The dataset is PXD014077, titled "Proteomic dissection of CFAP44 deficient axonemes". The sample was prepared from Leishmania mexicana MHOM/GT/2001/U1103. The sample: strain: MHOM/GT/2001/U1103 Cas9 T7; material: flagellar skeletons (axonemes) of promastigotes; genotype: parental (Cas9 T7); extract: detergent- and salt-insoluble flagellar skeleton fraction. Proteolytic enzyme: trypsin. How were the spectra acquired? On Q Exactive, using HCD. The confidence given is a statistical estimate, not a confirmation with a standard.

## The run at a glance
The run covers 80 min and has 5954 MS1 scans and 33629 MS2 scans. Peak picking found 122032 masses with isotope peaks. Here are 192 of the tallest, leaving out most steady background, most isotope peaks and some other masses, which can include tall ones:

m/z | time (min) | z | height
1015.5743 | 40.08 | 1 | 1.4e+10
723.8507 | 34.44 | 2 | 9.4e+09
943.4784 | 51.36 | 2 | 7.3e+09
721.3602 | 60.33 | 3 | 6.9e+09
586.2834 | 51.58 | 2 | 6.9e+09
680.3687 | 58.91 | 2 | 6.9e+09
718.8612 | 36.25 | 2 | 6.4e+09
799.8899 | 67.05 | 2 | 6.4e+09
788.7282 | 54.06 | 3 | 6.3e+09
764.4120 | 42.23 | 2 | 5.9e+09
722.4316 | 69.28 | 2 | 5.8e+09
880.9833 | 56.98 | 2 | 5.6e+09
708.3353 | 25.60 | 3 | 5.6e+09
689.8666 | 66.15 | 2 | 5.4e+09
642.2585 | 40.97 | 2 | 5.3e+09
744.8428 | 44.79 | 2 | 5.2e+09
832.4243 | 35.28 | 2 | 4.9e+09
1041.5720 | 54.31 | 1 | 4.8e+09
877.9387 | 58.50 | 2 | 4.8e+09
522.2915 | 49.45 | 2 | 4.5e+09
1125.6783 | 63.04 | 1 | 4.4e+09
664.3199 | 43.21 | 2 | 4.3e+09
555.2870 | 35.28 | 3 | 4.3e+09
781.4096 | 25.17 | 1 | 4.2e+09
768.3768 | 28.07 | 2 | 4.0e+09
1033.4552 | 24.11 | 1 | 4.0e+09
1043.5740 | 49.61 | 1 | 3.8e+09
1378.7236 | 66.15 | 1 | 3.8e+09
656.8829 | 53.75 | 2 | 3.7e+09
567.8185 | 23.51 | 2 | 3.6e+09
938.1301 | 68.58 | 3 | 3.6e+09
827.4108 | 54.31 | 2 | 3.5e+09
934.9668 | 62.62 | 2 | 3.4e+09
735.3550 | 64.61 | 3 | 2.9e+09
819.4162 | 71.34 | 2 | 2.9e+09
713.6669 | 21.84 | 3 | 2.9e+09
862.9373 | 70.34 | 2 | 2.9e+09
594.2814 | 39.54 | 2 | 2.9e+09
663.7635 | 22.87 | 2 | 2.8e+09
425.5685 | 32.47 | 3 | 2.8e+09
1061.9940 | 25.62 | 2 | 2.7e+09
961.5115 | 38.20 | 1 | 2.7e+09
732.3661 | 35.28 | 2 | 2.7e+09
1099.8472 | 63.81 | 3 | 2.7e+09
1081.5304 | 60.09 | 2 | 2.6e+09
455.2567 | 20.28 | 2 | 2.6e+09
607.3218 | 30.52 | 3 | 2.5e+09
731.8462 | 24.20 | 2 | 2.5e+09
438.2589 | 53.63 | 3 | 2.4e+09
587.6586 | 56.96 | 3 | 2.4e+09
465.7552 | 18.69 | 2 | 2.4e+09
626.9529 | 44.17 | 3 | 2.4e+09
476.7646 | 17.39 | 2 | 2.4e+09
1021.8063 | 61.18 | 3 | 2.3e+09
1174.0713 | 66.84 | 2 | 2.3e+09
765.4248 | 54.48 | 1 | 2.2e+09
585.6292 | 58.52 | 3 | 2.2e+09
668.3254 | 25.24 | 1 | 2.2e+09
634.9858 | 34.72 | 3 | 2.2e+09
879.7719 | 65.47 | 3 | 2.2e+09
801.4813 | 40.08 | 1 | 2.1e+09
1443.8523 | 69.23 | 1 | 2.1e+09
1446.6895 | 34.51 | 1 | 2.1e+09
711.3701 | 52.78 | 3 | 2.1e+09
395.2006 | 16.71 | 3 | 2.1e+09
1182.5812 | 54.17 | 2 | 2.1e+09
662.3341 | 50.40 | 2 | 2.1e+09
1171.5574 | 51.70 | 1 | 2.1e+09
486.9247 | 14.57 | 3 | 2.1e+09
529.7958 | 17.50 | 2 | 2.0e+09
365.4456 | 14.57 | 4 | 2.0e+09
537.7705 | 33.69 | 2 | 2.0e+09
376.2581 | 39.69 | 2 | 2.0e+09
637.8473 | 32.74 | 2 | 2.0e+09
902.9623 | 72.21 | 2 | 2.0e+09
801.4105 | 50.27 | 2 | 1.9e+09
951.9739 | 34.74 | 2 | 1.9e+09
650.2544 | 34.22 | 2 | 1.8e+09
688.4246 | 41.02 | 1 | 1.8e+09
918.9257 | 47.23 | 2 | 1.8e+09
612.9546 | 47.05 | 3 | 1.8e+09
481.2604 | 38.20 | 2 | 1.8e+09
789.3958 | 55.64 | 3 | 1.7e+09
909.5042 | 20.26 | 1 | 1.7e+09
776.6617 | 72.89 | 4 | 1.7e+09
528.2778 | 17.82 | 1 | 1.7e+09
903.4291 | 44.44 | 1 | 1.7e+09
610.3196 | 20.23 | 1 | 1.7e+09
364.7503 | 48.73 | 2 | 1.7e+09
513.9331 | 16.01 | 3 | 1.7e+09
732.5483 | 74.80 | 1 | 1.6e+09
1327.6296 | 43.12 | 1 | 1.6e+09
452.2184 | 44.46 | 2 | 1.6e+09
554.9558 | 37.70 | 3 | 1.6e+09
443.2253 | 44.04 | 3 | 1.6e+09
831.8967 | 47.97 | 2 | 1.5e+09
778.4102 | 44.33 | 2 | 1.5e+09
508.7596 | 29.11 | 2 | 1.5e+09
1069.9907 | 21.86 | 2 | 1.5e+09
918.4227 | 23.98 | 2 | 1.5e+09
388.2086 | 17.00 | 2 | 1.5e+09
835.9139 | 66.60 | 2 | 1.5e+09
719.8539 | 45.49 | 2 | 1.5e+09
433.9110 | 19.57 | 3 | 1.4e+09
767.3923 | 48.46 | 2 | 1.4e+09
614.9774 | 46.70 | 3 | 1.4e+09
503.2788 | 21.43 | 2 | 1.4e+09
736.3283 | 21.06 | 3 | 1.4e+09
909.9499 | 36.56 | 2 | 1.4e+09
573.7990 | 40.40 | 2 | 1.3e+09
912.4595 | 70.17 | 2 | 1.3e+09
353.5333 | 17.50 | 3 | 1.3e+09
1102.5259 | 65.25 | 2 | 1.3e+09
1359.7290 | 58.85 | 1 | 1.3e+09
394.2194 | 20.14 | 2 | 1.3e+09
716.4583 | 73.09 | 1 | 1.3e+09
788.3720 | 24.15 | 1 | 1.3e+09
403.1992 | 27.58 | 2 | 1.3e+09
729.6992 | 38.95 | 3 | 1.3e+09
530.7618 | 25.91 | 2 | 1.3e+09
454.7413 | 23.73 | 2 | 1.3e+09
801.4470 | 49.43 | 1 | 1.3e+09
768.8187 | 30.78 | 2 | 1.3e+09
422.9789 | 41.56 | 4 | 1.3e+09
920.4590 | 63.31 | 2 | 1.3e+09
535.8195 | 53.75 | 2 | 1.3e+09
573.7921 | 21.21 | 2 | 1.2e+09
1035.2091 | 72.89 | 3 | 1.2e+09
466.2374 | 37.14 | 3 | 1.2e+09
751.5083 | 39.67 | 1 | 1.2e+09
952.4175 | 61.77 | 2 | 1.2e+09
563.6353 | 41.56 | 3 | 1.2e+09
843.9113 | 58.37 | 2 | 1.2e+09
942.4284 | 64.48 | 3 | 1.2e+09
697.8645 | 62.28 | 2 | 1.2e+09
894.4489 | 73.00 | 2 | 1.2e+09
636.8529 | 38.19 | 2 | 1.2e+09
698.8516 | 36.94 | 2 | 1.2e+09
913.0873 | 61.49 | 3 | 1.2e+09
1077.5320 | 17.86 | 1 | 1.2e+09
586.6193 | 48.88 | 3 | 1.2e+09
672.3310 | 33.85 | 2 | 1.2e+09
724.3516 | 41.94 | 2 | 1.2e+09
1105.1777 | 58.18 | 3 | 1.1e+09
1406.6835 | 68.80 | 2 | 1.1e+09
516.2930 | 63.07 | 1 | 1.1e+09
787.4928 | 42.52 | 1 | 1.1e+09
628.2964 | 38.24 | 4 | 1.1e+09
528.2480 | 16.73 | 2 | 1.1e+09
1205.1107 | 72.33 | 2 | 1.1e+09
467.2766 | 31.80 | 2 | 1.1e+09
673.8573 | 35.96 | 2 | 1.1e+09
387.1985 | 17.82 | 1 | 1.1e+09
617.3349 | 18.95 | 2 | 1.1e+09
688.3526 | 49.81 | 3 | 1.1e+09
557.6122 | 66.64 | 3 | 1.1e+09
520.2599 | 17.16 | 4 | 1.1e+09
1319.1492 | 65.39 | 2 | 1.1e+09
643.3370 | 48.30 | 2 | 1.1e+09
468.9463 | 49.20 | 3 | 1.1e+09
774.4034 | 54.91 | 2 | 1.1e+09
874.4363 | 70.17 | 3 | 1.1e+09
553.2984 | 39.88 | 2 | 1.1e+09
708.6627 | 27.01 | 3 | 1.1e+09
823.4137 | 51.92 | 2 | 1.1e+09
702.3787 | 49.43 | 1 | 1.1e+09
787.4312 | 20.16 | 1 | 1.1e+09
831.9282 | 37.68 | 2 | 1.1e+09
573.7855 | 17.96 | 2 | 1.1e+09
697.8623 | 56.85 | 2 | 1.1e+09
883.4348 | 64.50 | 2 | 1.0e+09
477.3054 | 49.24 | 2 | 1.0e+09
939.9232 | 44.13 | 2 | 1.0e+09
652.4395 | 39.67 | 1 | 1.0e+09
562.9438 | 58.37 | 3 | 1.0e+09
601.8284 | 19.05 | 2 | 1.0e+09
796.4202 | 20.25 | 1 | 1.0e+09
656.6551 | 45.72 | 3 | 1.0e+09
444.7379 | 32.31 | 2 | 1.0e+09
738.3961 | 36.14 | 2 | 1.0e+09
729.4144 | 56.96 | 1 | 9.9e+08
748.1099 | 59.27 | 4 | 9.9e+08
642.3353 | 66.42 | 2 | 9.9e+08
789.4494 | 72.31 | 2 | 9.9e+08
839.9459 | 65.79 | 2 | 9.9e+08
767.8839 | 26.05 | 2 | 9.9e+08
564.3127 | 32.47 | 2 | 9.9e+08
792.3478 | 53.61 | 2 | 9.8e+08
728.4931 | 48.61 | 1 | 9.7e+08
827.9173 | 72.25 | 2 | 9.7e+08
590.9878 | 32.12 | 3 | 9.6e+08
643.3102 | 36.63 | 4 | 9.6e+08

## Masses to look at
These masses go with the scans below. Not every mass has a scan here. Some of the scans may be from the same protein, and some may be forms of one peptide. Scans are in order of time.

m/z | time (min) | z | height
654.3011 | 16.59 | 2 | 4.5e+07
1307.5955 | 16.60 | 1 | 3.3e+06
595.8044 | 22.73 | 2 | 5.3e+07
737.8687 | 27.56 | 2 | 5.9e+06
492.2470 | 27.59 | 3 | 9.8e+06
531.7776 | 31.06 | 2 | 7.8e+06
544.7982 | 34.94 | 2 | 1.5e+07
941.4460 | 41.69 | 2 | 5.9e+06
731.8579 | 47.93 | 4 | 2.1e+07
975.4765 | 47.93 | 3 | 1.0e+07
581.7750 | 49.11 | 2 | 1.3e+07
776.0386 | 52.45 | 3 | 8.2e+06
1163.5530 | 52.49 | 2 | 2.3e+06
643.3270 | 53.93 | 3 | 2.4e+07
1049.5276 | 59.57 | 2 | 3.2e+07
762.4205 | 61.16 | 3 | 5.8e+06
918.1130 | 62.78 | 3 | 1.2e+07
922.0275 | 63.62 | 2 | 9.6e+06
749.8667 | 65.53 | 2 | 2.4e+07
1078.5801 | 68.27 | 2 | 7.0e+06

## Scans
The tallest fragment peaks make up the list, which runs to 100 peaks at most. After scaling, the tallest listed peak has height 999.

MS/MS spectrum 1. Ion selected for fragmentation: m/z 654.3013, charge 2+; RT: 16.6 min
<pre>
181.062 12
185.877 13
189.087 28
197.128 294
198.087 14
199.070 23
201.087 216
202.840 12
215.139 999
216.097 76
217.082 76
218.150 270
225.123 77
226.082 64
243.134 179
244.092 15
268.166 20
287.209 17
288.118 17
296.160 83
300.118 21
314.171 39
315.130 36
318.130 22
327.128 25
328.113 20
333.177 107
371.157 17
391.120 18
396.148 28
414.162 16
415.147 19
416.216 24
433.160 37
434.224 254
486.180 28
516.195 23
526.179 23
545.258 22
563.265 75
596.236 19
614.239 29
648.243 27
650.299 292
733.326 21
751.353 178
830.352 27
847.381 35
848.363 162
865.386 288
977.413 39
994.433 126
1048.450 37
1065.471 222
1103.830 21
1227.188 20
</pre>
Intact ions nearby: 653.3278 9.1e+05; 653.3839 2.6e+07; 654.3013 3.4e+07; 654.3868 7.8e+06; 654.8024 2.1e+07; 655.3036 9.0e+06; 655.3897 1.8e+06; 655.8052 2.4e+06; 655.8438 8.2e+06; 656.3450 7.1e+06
Sequences that fit:
- EIAENTSETDAK	0.99
From: Dynein heavy chain (LMXM_26_1020, E9AY81)
Peak assignments: 189.09 is int(TS), 198.09 is int(NT-H2O), 199.07 is int(SE-H2O), 201.09 is int(AE), 215.14 is a2, 216.10 is int(NT), 217.08 is int(SE), 218.15 is y2, 225.12 is b2-H2O, 226.08 is int(EN-H2O), 243.13 is b2, 244.09 is int(EN), 288.12 is int(TDA), 296.16 is b3-H2O, 300.12 is int(TSE-H2O), 314.17 is b3, 315.13 is int(AEN), 318.13 is int(TSE), 333.18 is y3, 416.22 is y4-H2O, 434.22 is y4, 545.26 is y5-H2O, 563.27 is y5, 650.30 is y6, 751.35 is y7, 847.38 is y8-H2O, 848.36 is y8-NH3, 865.39 is y8, 977.41 is y9-NH3, 994.43 is y9, 1048.45 is y10-NH3, 1065.47 is y10

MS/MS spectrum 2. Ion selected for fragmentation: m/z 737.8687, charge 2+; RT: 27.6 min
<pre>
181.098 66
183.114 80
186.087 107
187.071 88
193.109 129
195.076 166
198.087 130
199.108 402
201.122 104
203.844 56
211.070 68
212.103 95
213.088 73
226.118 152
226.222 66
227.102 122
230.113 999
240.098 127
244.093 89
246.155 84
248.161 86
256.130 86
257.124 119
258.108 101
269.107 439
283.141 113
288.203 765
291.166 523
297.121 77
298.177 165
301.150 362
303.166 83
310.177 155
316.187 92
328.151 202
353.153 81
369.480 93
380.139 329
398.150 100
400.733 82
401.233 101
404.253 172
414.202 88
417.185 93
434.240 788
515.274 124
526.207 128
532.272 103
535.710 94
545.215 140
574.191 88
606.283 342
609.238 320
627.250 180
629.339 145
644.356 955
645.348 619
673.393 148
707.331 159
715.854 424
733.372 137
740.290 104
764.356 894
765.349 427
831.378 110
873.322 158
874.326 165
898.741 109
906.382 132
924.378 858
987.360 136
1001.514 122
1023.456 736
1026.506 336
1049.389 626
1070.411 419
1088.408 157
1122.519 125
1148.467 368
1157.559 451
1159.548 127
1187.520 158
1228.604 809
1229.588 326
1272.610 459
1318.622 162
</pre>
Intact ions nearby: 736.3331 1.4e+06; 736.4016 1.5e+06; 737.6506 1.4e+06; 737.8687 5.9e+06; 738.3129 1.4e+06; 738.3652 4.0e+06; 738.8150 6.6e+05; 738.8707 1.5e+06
Sequences that fit:
- TQAMNERPQMLR	0.90
From: Dynein heavy chain (LMXM_26_1020, E9AY81)
Peak assignments: 212.10 is b2-H2O, 213.09 is b2-NH3, 230.11 is b2, 283.14 is b3-H2O, 288.20 is y2, 301.15 is b3, 400.73 is y6^2, 401.23 is y3-H2O, 644.36 is y5, 831.38 is b7, 1026.51 is y8-NH3, 1157.56 is y9-NH3, 1187.52 is b10, 1228.60 is y10-NH3
Probably co-isolated: HMEQTMDNTVVC(cam)GTGDTSAR/3 at m/z 737.31, with 246.16 is y2, 269.11 is b2, 398.15 is b3, 526.21 is b4, 606.28 is y6, 707.33 is y7, 764.36 is y8, 873.32 is b7, 924.38 is y9, 987.36 is b8, 1023.46 is y10, 1088.41 is b9, 1122.52 is y11

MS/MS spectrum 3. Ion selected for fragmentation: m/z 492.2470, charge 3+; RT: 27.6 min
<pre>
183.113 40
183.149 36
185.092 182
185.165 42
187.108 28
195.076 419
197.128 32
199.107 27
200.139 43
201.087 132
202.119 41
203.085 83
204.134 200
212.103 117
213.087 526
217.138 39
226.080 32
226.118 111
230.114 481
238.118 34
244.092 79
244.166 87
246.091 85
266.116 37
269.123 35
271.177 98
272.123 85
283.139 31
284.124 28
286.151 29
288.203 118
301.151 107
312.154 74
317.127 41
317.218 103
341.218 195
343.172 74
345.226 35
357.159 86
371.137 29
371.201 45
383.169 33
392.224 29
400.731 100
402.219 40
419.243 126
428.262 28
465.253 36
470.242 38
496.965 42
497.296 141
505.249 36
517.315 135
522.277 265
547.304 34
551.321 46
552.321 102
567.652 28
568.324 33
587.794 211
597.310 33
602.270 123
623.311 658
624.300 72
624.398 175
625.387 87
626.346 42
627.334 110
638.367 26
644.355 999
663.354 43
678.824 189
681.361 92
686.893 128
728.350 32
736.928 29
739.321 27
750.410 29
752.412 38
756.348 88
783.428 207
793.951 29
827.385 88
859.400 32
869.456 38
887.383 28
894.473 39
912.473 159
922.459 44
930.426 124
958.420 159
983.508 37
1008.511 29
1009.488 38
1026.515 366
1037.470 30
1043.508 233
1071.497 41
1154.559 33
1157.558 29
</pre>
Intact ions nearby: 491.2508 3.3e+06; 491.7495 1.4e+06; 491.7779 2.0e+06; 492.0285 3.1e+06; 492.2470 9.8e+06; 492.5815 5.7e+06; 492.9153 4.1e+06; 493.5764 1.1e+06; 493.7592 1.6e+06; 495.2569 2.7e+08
The same neutral mass as scan 2, at another charge and at about the same time. The peaks in common include that scan's b2, b3, y2, y5 and y6^2.
Sequences that fit:
- TQAMNERPQMLR	0.99
From: Dynein heavy chain (LMXM_26_1020, E9AY81)
Peak assignments: 202.12 is a2, 203.09 is int(AM), 212.10 is b2-H2O, 213.09 is b2-NH3, 226.08 is int(NE-H2O), 226.12 is int(PQ), 230.11 is b2, 244.09 is int(NE), 246.09 is int(MN), 271.18 is y2-NH3, 283.14 is b3-H2O, 284.12 is b3-NH3, 286.15 is int(ER), 288.20 is y2, 301.15 is b3, 317.13 is int(AMN), 357.16 is int(PQM), 400.73 is y6^2, 402.22 is y3-NH3, 419.24 is y3, 465.25 is y7^2, 470.24 is int(PQML), 522.28 is y8^2, 547.30 is y4, 587.79 is y9^2, 623.31 is y10^2, 627.33 is y5-NH3, 644.36 is y5, 678.82 is y11-NH3^2, 783.43 is y6-NH3, 912.47 is y7-NH3, 1026.52 is y8-NH3, 1157.56 is y9-NH3

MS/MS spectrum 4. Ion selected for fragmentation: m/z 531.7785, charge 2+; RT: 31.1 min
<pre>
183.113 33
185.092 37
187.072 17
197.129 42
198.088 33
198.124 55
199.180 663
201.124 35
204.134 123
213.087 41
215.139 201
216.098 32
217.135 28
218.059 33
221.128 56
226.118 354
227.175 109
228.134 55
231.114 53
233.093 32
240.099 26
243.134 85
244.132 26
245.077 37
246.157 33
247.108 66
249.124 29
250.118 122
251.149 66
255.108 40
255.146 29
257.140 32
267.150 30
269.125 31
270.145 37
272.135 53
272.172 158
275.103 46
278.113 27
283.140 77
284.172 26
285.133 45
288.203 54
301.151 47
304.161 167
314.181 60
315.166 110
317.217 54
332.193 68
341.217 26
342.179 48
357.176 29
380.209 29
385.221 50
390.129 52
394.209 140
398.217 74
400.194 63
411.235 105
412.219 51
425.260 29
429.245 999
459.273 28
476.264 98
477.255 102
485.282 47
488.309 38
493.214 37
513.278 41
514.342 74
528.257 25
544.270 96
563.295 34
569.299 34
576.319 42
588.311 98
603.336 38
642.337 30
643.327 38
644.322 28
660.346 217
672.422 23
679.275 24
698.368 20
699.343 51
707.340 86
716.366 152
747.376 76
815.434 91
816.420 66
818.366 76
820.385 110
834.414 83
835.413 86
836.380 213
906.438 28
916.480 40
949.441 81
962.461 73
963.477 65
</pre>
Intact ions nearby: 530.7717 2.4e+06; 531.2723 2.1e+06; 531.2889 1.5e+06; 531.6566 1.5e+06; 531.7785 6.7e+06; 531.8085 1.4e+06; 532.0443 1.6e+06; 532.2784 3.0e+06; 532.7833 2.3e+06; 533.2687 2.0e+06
Sequences that fit:
- LIEYDPQGK	0.99
From: Dynein heavy chain (LMXM_26_1020, E9AY81)
Peak assignments: 199.18 is a2, 204.13 is y2, 227.18 is b2, 283.14 is int(PQG), 314.18 is y3-H2O, 315.17 is y3-NH3, 332.19 is y3, 411.24 is y4-H2O, 412.22 is y4-NH3, 429.25 is y4, 544.27 is y5, 707.34 is y6, 818.37 is y7-H2O, 836.38 is y7
Probably co-isolated: FTVQEVQGR/2 at m/z 532.28, with 249.12 is b2, 588.31 is y5, 716.37 is y6, 815.43 is y7, 916.48 is y8

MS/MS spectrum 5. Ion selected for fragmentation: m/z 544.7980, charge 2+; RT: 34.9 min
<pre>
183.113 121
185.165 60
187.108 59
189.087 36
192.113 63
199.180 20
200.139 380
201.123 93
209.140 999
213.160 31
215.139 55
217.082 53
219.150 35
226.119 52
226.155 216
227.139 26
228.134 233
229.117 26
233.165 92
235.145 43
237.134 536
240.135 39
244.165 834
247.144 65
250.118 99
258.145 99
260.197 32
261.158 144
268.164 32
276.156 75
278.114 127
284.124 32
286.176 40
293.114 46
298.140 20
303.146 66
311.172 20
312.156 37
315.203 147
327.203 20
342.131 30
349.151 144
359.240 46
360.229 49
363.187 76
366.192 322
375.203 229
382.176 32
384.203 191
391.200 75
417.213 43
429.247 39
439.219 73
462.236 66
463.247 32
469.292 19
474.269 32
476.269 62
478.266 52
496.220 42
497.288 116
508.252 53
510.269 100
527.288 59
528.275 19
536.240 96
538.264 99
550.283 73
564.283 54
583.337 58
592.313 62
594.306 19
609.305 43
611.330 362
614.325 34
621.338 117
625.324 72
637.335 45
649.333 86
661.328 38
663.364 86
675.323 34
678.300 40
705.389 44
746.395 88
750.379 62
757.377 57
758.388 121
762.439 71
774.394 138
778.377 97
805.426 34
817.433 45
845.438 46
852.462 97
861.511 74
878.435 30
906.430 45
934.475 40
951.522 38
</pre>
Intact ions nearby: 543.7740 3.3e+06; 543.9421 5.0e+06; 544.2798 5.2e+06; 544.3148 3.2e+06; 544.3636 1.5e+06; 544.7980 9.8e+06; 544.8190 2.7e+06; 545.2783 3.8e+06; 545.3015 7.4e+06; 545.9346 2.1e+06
Sequences that fit:
- HVFLNYAPK	0.99
From: Dynein heavy chain (LMXM_26_1020, E9AY81)
Peak assignments: 200.14 is int(LN-CO), 209.14 is a2, 219.15 is int(VF-CO), 226.16 is y2-H2O, 227.14 is y2-NH3, 228.13 is int(LN), 233.17 is int(FL-CO), 237.13 is b2, 244.17 is y2, 247.14 is int(VF), 250.12 is int(NY-CO), 261.16 is int(FL), 278.11 is int(NY), 315.20 is y3, 349.15 is int(NYA), 360.23 is int(VFL), 366.19 is b3-H2O, 375.20 is int(FLN), 384.20 is b3, 391.20 is int(LNY), 462.24 is int(LNYA), 469.29 is a4, 474.27 is int(VFLN), 476.27 is y8^2, 478.27 is y4, 497.29 is b4, 538.26 is int(FLNY), 583.34 is a5, 592.31 is y5, 594.31 is b5-NH3, 611.33 is b5, 705.39 is y6, 746.40 is a6, 774.39 is b6, 817.43 is a7, 845.44 is b7, 852.46 is y7, 951.52 is y8

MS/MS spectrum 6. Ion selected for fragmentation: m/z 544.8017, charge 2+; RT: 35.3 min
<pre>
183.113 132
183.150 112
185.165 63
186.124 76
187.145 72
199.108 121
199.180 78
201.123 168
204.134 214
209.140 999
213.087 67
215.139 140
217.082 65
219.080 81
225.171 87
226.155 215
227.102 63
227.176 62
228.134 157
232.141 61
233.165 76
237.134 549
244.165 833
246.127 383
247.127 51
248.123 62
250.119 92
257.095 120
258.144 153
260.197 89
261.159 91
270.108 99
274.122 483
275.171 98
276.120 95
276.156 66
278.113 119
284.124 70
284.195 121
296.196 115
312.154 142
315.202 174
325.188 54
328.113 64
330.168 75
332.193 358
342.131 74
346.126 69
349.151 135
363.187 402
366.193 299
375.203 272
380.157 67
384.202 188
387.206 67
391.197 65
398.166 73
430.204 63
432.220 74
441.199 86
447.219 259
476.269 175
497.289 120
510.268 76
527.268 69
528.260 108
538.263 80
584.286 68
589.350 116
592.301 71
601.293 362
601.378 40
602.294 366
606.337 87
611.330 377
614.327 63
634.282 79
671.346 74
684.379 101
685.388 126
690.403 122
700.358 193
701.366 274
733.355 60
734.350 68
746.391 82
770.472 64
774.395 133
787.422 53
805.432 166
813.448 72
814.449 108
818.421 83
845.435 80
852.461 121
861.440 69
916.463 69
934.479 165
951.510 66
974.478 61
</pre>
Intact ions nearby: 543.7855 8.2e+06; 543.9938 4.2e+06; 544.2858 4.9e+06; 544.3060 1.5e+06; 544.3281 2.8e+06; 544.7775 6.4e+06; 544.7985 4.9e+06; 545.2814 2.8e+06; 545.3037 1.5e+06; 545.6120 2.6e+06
The same precursor as scan 5 and at about the same time. The peaks in common include that scan's b4, b5, b6, b7, y2, y3, y7 and y8^2.
Sequences that fit:
- HVFLNYAPK	0.90
From: Dynein heavy chain (LMXM_26_1020, E9AY81)
Peak assignments: 209.14 is a2, 226.16 is y2-H2O, 237.13 is b2, 244.17 is y2, 315.20 is y3, 349.15 is int(NYA), 366.19 is b3-H2O, 375.20 is int(FLN), 384.20 is b3, 391.20 is int(LNY), 476.27 is y8^2, 497.29 is b4, 538.26 is int(FLNY), 611.33 is b5, 774.40 is b6, 845.44 is b7, 852.46 is y7

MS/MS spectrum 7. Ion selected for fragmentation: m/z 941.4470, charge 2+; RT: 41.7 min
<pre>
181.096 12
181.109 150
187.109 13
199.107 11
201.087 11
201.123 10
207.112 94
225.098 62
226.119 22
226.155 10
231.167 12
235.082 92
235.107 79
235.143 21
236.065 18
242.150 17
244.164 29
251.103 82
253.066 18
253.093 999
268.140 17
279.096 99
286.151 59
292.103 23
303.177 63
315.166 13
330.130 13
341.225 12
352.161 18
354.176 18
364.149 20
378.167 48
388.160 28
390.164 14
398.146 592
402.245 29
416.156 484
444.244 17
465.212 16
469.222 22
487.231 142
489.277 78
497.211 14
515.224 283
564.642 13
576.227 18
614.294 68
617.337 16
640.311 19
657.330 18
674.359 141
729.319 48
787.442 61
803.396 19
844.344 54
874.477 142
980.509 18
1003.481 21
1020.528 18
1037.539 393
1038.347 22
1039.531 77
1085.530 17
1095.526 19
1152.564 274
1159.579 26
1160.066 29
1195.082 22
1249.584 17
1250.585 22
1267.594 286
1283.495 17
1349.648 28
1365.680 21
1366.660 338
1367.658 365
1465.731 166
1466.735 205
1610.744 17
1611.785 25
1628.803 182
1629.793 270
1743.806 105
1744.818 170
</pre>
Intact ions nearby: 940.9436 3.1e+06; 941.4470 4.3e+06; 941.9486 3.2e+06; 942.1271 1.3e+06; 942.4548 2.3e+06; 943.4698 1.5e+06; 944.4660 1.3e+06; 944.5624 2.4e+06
Sequences that fit:
- HDYVVDDYSLGQSVQR at M+1	0.99
From: Dynein heavy chain (LMXM_26_1020, E9AY81)
Peak assignments: 187.11 is int(SV), 201.12 is int(SL), 225.10 is a2, 235.08 is b2-H2O, 251.10 is int(YS), 253.09 is b2, 279.10 is int(DY), 286.15 is y2-NH3, 303.18 is y2, 315.17 is int(QSV), 330.13 is int(VDD), 378.17 is int(DYV), 388.16 is a3, 398.15 is b3-H2O, 402.25 is y3, 416.16 is b3, 487.23 is a4, 489.28 is y4, 497.21 is b4-H2O, 515.22 is b4, 614.29 is b5, 617.34 is y5, 657.33 is y6-NH3, 674.36 is y6, 729.32 is b6, 787.44 is y7, 844.34 is b7, 874.48 is y8, 1037.54 is y9, 1152.56 is y10, 1249.58 is y11-H2O, 1250.59 is y11-H2O iso1, 1267.59 is y11, 1349.65 is y12-NH3, 1366.66 is y12, 1367.66 is y12 iso1, 1465.73 is y13, 1466.74 is y13 iso1, 1628.80 is y14, 1629.79 is y14 iso1, 1743.81 is y15, 1744.82 is y15 iso1

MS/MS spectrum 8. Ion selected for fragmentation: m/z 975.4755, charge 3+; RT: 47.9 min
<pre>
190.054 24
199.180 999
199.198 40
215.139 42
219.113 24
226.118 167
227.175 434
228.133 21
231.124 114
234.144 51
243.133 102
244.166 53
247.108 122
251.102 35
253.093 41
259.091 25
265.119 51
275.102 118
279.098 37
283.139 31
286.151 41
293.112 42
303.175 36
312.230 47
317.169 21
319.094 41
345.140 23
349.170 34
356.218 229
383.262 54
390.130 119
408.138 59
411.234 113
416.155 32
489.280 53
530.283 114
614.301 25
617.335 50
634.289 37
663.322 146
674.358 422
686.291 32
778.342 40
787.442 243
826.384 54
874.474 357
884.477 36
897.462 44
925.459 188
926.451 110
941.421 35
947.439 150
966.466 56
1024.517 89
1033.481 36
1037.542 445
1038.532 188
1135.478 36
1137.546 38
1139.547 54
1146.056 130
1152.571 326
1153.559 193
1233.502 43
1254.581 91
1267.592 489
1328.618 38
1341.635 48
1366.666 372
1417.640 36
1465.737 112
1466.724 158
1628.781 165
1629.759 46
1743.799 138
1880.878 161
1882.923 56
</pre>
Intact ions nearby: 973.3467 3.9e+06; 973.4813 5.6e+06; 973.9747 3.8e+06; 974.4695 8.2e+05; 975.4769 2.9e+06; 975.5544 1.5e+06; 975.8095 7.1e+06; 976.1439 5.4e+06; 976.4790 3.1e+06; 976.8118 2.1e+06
Sequences that fit:
- LIEYDPQGKHDYVVDDYSLGQSVQR	0.99
From: Dynein heavy chain (LMXM_26_1020, E9AY81)
Peak assignments: 199.18 is a2, 215.14 is int(IE-CO), 226.12 is int(PQ), 227.18 is b2, 228.13 is int(VQ), 243.13 is int(IE), 251.10 is int(YS), 253.09 is int(HD), 265.12 is int(EY-CO), 275.10 is int(EY-H2O), 279.10 is int(YD), 283.14 is int(PQG), 286.15 is y2-NH3, 293.11 is int(EY), 303.18 is y2, 356.22 is b3, 390.13 is int(EYD-H2O), 408.14 is int(EYD), 411.23 is int(PQGK), 416.16 is int(HDY), 489.28 is y4, 617.34 is y5, 634.29 is y11^2, 663.32 is int(PQGKHD), 674.36 is y6, 787.44 is y7, 874.47 is y8, 1033.48 is y18^2, 1037.54 is y9, 1137.55 is y20-NH3^2, 1146.06 is y20^2, 1152.57 is y10, 1267.59 is y11, 1366.67 is y12, 1465.74 is y13, 1628.78 is y14, 1743.80 is y15, 1880.88 is y16

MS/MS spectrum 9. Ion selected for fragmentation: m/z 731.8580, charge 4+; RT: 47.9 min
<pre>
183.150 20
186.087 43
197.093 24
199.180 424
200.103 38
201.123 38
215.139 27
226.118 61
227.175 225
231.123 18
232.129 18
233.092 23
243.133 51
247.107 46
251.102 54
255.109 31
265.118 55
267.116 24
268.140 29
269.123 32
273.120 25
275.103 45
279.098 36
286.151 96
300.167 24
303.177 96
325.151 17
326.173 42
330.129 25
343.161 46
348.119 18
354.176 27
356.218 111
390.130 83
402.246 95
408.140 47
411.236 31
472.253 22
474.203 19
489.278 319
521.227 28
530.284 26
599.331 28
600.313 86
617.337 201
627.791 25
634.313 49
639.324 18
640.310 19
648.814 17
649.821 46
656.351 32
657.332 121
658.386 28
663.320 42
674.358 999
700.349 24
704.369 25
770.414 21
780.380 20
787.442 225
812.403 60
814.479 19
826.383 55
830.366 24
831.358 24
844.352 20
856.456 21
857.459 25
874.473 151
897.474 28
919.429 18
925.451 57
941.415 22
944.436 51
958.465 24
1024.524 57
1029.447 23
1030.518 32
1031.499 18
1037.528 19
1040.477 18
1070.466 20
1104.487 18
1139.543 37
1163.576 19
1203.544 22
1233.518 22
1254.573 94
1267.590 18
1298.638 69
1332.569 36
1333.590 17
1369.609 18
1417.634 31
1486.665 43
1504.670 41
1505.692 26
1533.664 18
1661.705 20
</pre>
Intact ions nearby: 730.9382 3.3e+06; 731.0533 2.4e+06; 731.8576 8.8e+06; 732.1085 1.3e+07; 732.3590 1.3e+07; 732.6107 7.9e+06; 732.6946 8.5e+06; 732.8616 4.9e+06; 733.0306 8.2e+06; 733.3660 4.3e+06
The same neutral mass as scan 8, in a different charge state and at about the same time. Shared peaks include scan 8's y2, y4, y5, y6, y7, y8, y9 and y11.
Sequences that fit:
- LIEYDPQGKHDYVVDDYSLGQSVQR	0.99
From: Dynein heavy chain (LMXM_26_1020, E9AY81)
Peak assignments: 186.09 is int(QG), 199.18 is a2, 201.12 is int(SL), 215.14 is int(IE-CO), 226.12 is int(PQ), 227.18 is b2, 233.09 is int(YS-H2O), 243.13 is int(IE), 251.10 is int(YS), 255.11 is int(GQS-H2O), 273.12 is int(GQS), 279.10 is int(YD), 286.15 is y2-NH3, 300.17 is y5-H2O^2, 303.18 is y2, 330.13 is int(VDD), 356.22 is b3, 390.13 is int(EYD-H2O), 402.25 is y3, 408.14 is int(EYD), 411.24 is int(PQGK), 472.25 is y4-NH3, 489.28 is y4, 521.23 is int(IEYD), 599.33 is y5-H2O, 600.31 is y5-NH3, 617.34 is y5, 634.31 is b5, 648.81 is b11^2, 656.35 is y6-H2O, 657.33 is y6-NH3, 663.32 is int(PQGKHD), 674.36 is y6, 770.41 is y7-NH3, 787.44 is y7, 856.46 is y8-H2O, 874.47 is y8, 944.44 is b16^2, 1037.53 is y9, 1163.58 is b10-H2O, 1267.59 is y11

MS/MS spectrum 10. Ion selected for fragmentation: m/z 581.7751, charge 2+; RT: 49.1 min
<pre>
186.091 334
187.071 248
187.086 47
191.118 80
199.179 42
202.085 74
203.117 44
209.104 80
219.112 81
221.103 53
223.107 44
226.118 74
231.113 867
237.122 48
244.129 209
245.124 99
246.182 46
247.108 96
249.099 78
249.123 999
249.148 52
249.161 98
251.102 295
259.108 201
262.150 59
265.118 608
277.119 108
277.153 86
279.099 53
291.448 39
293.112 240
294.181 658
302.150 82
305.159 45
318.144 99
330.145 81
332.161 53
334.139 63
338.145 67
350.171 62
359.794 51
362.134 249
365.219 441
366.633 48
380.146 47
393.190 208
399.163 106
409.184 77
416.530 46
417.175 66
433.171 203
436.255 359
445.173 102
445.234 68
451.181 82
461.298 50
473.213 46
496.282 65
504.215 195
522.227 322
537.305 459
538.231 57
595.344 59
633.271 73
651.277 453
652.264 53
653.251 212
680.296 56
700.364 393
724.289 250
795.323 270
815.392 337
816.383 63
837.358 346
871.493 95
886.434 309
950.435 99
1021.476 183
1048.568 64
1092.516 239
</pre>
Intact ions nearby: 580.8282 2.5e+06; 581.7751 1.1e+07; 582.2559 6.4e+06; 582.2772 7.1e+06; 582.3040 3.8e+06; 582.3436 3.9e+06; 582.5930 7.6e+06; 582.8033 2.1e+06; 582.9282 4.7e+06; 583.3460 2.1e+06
Sequences that fit:
- EFADYTAAFK	0.99
From: Dynein heavy chain (LMXM_26_1020, E9AY81)
Peak assignments: 226.12 is int(TAA-H2O), 244.13 is int(TAA), 249.12 is a2, 259.11 is b2-H2O, 277.12 is b2, 277.15 is y2-NH3, 294.18 is y2, 330.15 is b3-H2O, 334.14 is int(FAD), 362.13 is int(DYT-H2O), 365.22 is y3, 380.15 is int(DYT), 436.26 is y4, 445.17 is b4-H2O, 451.18 is int(ADYT), 537.31 is y5, 700.36 is y6, 815.39 is y7, 886.43 is y8
Probably co-isolated: DAEAEHAALWEEMSR/3 at m/z 582.26, with 187.07 is b2, 262.15 is y2, 393.19 is y3, 651.28 is y5, 653.25 is b6, 724.29 is b7, 795.32 is b8, 837.36 is y6, 950.44 is y7, 1021.48 is y8, 1092.52 is y9

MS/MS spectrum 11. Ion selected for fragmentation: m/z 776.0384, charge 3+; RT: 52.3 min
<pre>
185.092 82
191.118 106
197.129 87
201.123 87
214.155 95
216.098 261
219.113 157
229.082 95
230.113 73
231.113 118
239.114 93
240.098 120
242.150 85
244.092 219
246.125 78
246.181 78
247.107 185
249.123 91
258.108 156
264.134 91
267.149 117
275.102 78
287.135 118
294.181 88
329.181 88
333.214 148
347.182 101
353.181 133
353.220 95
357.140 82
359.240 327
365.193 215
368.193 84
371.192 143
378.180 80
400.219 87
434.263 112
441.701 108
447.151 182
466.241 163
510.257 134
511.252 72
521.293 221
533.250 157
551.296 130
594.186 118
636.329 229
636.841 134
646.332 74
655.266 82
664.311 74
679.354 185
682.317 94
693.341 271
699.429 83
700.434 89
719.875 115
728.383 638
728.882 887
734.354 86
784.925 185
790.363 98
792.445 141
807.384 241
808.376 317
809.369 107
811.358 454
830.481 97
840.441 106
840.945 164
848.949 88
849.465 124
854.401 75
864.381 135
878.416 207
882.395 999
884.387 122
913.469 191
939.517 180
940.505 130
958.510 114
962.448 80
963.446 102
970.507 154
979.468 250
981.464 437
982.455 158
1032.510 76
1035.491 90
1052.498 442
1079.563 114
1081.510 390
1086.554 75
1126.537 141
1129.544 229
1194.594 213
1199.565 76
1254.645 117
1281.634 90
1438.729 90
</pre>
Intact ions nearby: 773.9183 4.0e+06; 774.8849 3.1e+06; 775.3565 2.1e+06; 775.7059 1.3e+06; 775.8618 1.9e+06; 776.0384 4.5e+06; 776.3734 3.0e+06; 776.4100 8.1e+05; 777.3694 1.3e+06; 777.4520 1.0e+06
Sequences that fit:
- NIHTSEEAVAFFTANGDSTSVK at M+1	0.99
From: Dynein heavy chain (LMXM_26_1020, E9AY81)
Peak assignments: 242.15 is int(AVA), 246.18 is y2, 287.14 is int(TAN), 333.21 is y3, 347.18 is b3-H2O, 365.19 is b3, 371.19 is int(EAVA), 434.26 is y4, 441.70 is b8^2, 466.24 is b4, 521.29 is y5, 664.31 is b6-H2O, 682.32 is b6, 693.34 is y7, 790.36 is y8-NH3, 807.38 is y8, 808.38 is b15-NH3^2, 811.36 is b7, 854.40 is a8, 864.38 is b8-H2O, 878.42 is y9, 882.40 is b8, 962.45 is y10-NH3, 963.45 is b9-H2O, 979.47 is y10, 981.46 is b9, 1052.50 is b10, 1126.54 is y11, 1199.57 is b11

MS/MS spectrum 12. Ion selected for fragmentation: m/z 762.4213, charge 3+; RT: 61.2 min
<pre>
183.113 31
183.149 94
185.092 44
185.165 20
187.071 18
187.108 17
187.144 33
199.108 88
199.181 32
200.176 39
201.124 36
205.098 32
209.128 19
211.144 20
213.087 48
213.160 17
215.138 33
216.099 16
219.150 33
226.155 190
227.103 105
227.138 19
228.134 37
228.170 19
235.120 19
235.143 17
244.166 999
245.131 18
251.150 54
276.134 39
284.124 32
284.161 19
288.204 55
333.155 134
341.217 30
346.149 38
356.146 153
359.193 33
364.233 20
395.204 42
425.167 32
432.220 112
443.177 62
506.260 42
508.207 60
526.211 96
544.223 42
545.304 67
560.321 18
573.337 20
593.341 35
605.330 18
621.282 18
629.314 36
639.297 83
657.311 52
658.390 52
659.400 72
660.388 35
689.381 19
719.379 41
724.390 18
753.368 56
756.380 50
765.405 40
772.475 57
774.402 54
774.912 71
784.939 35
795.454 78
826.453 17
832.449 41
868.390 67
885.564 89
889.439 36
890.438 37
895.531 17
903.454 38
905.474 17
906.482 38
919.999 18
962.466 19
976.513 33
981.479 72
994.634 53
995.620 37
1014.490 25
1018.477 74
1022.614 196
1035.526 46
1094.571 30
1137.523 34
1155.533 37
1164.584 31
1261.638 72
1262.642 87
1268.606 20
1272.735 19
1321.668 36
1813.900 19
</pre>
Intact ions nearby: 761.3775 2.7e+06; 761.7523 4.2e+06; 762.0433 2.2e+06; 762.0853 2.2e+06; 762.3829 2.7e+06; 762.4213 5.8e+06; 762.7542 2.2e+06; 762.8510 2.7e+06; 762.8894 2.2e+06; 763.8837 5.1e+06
Sequences that fit:
- KVGFQVLLHPEESTIVFDPK at M+2	0.99
From: Dynein heavy chain (LMXM_26_1020, E9AY81)
Peak assignments: 200.18 is a2, 211.14 is b2-NH3, 226.16 is y2-H2O, 227.14 is y2-NH3, 228.17 is b2, 244.17 is y2, 333.16 is int(GFQ), 341.22 is int(QVL), 356.15 is int(PEE), 359.19 is y3, 364.23 is int(LLH), 443.18 is int(PEES), 506.26 is y4, 544.22 is int(PEEST), 560.32 is b5, 605.33 is y5, 657.31 is int(PEESTI), 659.40 is b6, 689.38 is b12^2, 724.39 is b13-NH3^2, 756.38 is y13^2, 772.48 is b7, 774.40 is b14-H2O^2, 774.91 is b14-NH3^2, 885.56 is b8, 906.48 is y8, 1022.61 is b9, 1035.53 is y9, 1164.58 is y10, 1261.64 is y11, 1262.64 is y11 iso1

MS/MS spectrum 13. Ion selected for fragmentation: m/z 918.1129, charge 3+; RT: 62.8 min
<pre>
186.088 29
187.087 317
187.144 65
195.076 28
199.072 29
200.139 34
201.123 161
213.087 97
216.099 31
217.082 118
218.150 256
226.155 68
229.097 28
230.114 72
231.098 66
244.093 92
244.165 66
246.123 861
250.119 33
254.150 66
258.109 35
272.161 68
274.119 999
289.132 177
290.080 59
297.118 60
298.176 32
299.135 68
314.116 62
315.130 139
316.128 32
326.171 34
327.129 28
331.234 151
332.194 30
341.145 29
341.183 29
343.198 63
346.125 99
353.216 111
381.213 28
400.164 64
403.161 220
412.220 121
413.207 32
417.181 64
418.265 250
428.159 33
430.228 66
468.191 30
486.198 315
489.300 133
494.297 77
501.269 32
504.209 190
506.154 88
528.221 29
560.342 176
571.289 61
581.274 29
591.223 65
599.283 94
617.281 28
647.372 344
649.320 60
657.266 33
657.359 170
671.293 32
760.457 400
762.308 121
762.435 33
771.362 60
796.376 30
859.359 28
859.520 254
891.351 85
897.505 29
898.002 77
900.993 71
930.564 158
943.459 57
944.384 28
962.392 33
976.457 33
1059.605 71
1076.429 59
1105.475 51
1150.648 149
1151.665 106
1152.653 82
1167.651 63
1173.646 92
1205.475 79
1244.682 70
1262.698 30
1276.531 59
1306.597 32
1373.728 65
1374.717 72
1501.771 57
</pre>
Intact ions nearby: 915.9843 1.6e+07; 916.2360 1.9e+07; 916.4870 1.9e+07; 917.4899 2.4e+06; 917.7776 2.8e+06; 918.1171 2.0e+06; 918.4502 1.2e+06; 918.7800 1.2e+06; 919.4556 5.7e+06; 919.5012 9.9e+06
Sequences that fit:
- SWETISEEC(cam)KQEANEAVLSAASLAK at M+1	0.99
From: Dynein heavy chain (LMXM_26_1020, E9AY81)
Peak assignments: 186.09 is int(AN), 199.07 is int(SE-H2O), 200.14 is y2-H2O, 201.12 is y2-NH3, 213.09 is int(ET-H2O), 216.10 is int(NE-CO), 217.08 is int(SE), 218.15 is y2, 230.11 is int(SAA), 231.10 is int(ET), 244.09 is int(NE), 246.12 is a2, 258.11 is int(QE), 272.16 is y6-NH3^2, 274.12 is b2, 289.13 is int(C(cam)K), 290.08 is int(EC(cam)), 297.12 is int(EAN-H2O), 315.13 is int(EAN), 316.13 is int(WE), 331.23 is y3, 343.20 is int(LSAA), 346.13 is int(SEE), 403.16 is b3, 418.27 is y4, 486.20 is b4-H2O, 489.30 is y5, 504.21 is b4, 506.15 is int(SEEC(cam)), 560.34 is y6, 599.28 is b5-H2O, 647.37 is y7, 760.46 is y8, 859.52 is y9, 930.56 is y10, 1059.61 is y11, 1173.65 is y12, 1244.68 is y13, 1373.73 is y14, 1501.77 is y15

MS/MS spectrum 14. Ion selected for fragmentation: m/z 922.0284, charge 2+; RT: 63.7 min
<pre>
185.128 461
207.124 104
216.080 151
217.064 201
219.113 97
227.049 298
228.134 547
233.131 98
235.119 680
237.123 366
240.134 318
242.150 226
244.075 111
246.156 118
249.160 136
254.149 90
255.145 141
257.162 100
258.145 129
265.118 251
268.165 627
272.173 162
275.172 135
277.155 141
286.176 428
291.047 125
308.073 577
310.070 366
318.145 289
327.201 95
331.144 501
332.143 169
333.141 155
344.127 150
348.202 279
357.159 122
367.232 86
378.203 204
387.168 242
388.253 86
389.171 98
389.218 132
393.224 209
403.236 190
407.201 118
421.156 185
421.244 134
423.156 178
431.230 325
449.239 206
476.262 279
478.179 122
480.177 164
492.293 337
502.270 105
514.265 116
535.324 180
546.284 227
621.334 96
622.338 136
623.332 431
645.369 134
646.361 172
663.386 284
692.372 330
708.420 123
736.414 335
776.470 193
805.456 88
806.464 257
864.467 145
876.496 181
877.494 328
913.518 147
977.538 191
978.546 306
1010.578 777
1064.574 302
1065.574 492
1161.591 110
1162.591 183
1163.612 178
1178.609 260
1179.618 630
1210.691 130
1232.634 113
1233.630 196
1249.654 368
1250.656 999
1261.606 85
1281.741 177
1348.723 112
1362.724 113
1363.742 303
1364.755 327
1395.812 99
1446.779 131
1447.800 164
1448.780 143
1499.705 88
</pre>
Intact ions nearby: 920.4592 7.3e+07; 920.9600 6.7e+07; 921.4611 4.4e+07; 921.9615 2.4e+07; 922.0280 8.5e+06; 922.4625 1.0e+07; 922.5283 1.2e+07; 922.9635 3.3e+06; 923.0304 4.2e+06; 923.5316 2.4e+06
Sequences that fit:
- LATYLATVPHIQFLQK	0.99
From: Dynein heavy chain (LMXM_26_1020, E9AY81)
Peak assignments: 185.13 is b2, 257.16 is y2-H2O, 258.15 is y2-NH3, 268.17 is b3-H2O, 275.17 is y2, 286.18 is b3, 388.25 is y3, 421.24 is a4, 431.23 is b4-H2O, 449.24 is b4, 535.32 is y4, 646.36 is y5-NH3, 663.39 is y5, 776.47 is y6, 913.52 is y7, 1010.58 is y8, 1210.69 is y10, 1281.74 is y11
Probably co-isolated: AVC(cam)M(ox)IANSTAIAEVFAR/2 at m/z 920.46, with 246.16 is y2, 331.14 is b3, 393.22 is y3, 478.18 is b4, 492.29 is y4, 621.33 is y5, 692.37 is y6, 805.46 is y7, 876.50 is y8, 977.54 is y9, 1064.57 is y10, 1178.61 is y11, 1249.65 is y12

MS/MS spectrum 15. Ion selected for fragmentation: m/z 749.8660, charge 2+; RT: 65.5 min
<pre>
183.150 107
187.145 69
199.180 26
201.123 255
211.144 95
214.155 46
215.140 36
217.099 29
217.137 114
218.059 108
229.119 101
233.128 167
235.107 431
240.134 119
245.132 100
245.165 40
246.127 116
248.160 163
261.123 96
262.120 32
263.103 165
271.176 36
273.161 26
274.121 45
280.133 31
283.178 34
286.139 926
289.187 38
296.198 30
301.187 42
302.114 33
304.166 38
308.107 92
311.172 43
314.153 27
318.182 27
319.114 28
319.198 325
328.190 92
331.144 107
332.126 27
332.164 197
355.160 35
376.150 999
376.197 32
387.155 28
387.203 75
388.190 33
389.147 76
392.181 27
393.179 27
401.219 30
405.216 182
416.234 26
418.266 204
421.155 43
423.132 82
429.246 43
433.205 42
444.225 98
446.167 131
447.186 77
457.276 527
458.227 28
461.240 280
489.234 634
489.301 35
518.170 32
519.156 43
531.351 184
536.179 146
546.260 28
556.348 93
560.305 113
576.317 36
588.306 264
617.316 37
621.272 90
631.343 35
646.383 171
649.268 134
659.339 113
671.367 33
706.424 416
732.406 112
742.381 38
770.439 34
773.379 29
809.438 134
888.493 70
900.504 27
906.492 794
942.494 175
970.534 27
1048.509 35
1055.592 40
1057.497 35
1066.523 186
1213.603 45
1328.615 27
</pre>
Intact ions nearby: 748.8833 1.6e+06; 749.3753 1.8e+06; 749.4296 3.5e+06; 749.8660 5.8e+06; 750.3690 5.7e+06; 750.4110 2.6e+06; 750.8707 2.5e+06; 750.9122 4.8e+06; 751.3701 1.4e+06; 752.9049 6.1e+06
Sequences that fit:
- GLDFC(cam)PYDLVATK	0.99
From: Dynein heavy chain (LMXM_26_1020, E9AY81)
Peak assignments: 248.16 is y2, 286.14 is b3, 301.19 is y3-H2O, 319.20 is y3, 376.15 is int(PYD), 392.18 is int(YDL), 405.22 is a4, 418.27 is y4, 421.16 is int(C(cam)PY), 423.13 is int(DFC(cam)), 433.21 is b4, 489.23 is int(PYDL), 531.35 is y5, 536.18 is int(C(cam)PYD), 588.31 is int(PYDLV), 646.38 is y6, 659.34 is int(PYDLVA), 809.44 is y7, 888.49 is y8-H2O, 906.49 is y8, 1048.51 is y9-H2O, 1066.52 is y9, 1213.60 is y10, 1328.62 is y11
Probably co-isolated: SLMLLGDVDVPAAAK/2 at m/z 750.41, with 201.12 is b2, 289.19 is y3, 332.16 is b3, 457.28 is y5, 556.35 is y6, 770.44 is y8, 942.49 is y10

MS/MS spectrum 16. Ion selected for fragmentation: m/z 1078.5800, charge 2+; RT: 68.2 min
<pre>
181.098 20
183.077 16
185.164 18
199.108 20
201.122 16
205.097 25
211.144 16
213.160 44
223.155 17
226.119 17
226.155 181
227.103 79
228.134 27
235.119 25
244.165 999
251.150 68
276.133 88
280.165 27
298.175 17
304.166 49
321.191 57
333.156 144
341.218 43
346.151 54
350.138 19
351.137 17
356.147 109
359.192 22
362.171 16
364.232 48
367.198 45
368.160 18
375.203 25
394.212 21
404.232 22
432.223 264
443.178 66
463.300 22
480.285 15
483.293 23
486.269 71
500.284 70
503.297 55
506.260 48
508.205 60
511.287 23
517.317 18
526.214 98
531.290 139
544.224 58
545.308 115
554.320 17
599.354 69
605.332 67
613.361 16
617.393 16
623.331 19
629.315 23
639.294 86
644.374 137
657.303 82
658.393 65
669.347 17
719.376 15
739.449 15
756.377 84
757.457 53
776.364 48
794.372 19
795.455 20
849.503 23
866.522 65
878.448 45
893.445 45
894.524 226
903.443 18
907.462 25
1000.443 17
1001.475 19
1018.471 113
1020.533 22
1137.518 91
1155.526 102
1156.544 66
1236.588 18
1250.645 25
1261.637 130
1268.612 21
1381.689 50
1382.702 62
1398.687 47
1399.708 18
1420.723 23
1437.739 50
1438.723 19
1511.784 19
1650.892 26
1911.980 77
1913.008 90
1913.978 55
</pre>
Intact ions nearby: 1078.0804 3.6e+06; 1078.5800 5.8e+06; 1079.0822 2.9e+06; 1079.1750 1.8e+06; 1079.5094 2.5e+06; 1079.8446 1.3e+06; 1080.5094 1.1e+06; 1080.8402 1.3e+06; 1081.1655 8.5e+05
Sequences that fit:
- VGFQVLLHPEESTIVFDPK at M+1	0.99
From: Dynein heavy chain (LMXM_26_1020, E9AY81)
Peak assignments: 185.16 is int(VL-CO), 199.11 is int(PE-CO), 205.10 is int(GF), 213.16 is int(VL), 223.16 is int(LH-CO), 226.16 is y2-H2O, 227.10 is int(PE), 228.13 is int(QV), 235.12 is int(HP), 244.17 is y2, 251.15 is int(LH), 276.13 is int(FQ), 304.17 is b3, 333.16 is int(GFQ), 341.22 is int(QVL), 356.15 is int(PEE), 359.19 is y3, 362.17 is int(VFD), 364.23 is int(LLH), 375.20 is int(FQV), 404.23 is a4, 432.22 is b4, 443.18 is int(PEES), 463.30 is int(VLLH), 503.30 is a5, 506.26 is y4, 531.29 is b5, 544.22 is int(PEEST), 605.33 is y5, 644.37 is b6, 657.30 is int(PEESTI), 719.38 is b13^2, 739.45 is b7-H2O, 756.38 is y13^2, 757.46 is b7, 866.52 is a8, 894.52 is b8, 1261.64 is y11, 1398.69 is y12, 1420.72 is b13-NH3, 1437.74 is b13, 1511.78 is y13, 1911.98 is b17

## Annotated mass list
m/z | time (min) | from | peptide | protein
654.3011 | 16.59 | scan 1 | EIAENTSETDAK | Dynein heavy chain (E9AY81)
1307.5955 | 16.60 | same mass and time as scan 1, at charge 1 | EIAENTSETDAK | Dynein heavy chain (E9AY81)
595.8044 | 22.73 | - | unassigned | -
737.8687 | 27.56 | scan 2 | TQAMNERPQMLR | Dynein heavy chain (E9AY81)
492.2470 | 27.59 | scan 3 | TQAMNERPQMLR | Dynein heavy chain (E9AY81)
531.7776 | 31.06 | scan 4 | LIEYDPQGK | Dynein heavy chain (E9AY81)
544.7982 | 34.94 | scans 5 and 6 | HVFLNYAPK | Dynein heavy chain (E9AY81)
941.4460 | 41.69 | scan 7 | HDYVVDDYSLGQSVQR at M+1 | Dynein heavy chain (E9AY81)
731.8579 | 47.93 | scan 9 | LIEYDPQGKHDYVVDDYSLGQSVQR | Dynein heavy chain (E9AY81)
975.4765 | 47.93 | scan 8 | LIEYDPQGKHDYVVDDYSLGQSVQR | Dynein heavy chain (E9AY81)
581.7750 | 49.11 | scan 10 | EFADYTAAFK | Dynein heavy chain (E9AY81)
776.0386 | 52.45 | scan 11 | NIHTSEEAVAFFTANGDSTSVK at M+1 | Dynein heavy chain (E9AY81)
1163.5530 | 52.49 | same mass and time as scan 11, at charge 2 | NIHTSEEAVAFFTANGDSTSVK at M+1 | Dynein heavy chain (E9AY81)
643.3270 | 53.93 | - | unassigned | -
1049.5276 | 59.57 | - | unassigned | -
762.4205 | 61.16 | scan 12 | KVGFQVLLHPEESTIVFDPK at M+2 | Dynein heavy chain (E9AY81)
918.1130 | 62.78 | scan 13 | SWETISEEC(cam)KQEANEAVLSAASLAK at M+1 | Dynein heavy chain (E9AY81)
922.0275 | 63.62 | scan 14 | LATYLATVPHIQFLQK | Dynein heavy chain (E9AY81)
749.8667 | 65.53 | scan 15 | GLDFC(cam)PYDLVATK | Dynein heavy chain (E9AY81)
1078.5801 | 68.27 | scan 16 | VGFQVLLHPEESTIVFDPK at M+1 | Dynein heavy chain (E9AY81)

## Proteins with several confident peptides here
- Scans 1, 2, 3, 4, 5, 6, 7, 8, 9, 10, 11, 12, 13, 14, 15 and 16: 13 peptides of Dynein heavy chain (LMXM_26_1020, E9AY81). These scans cover residues 50-93, 200-224, 352-371, 447-487 and 556-589 of its 4045 residues.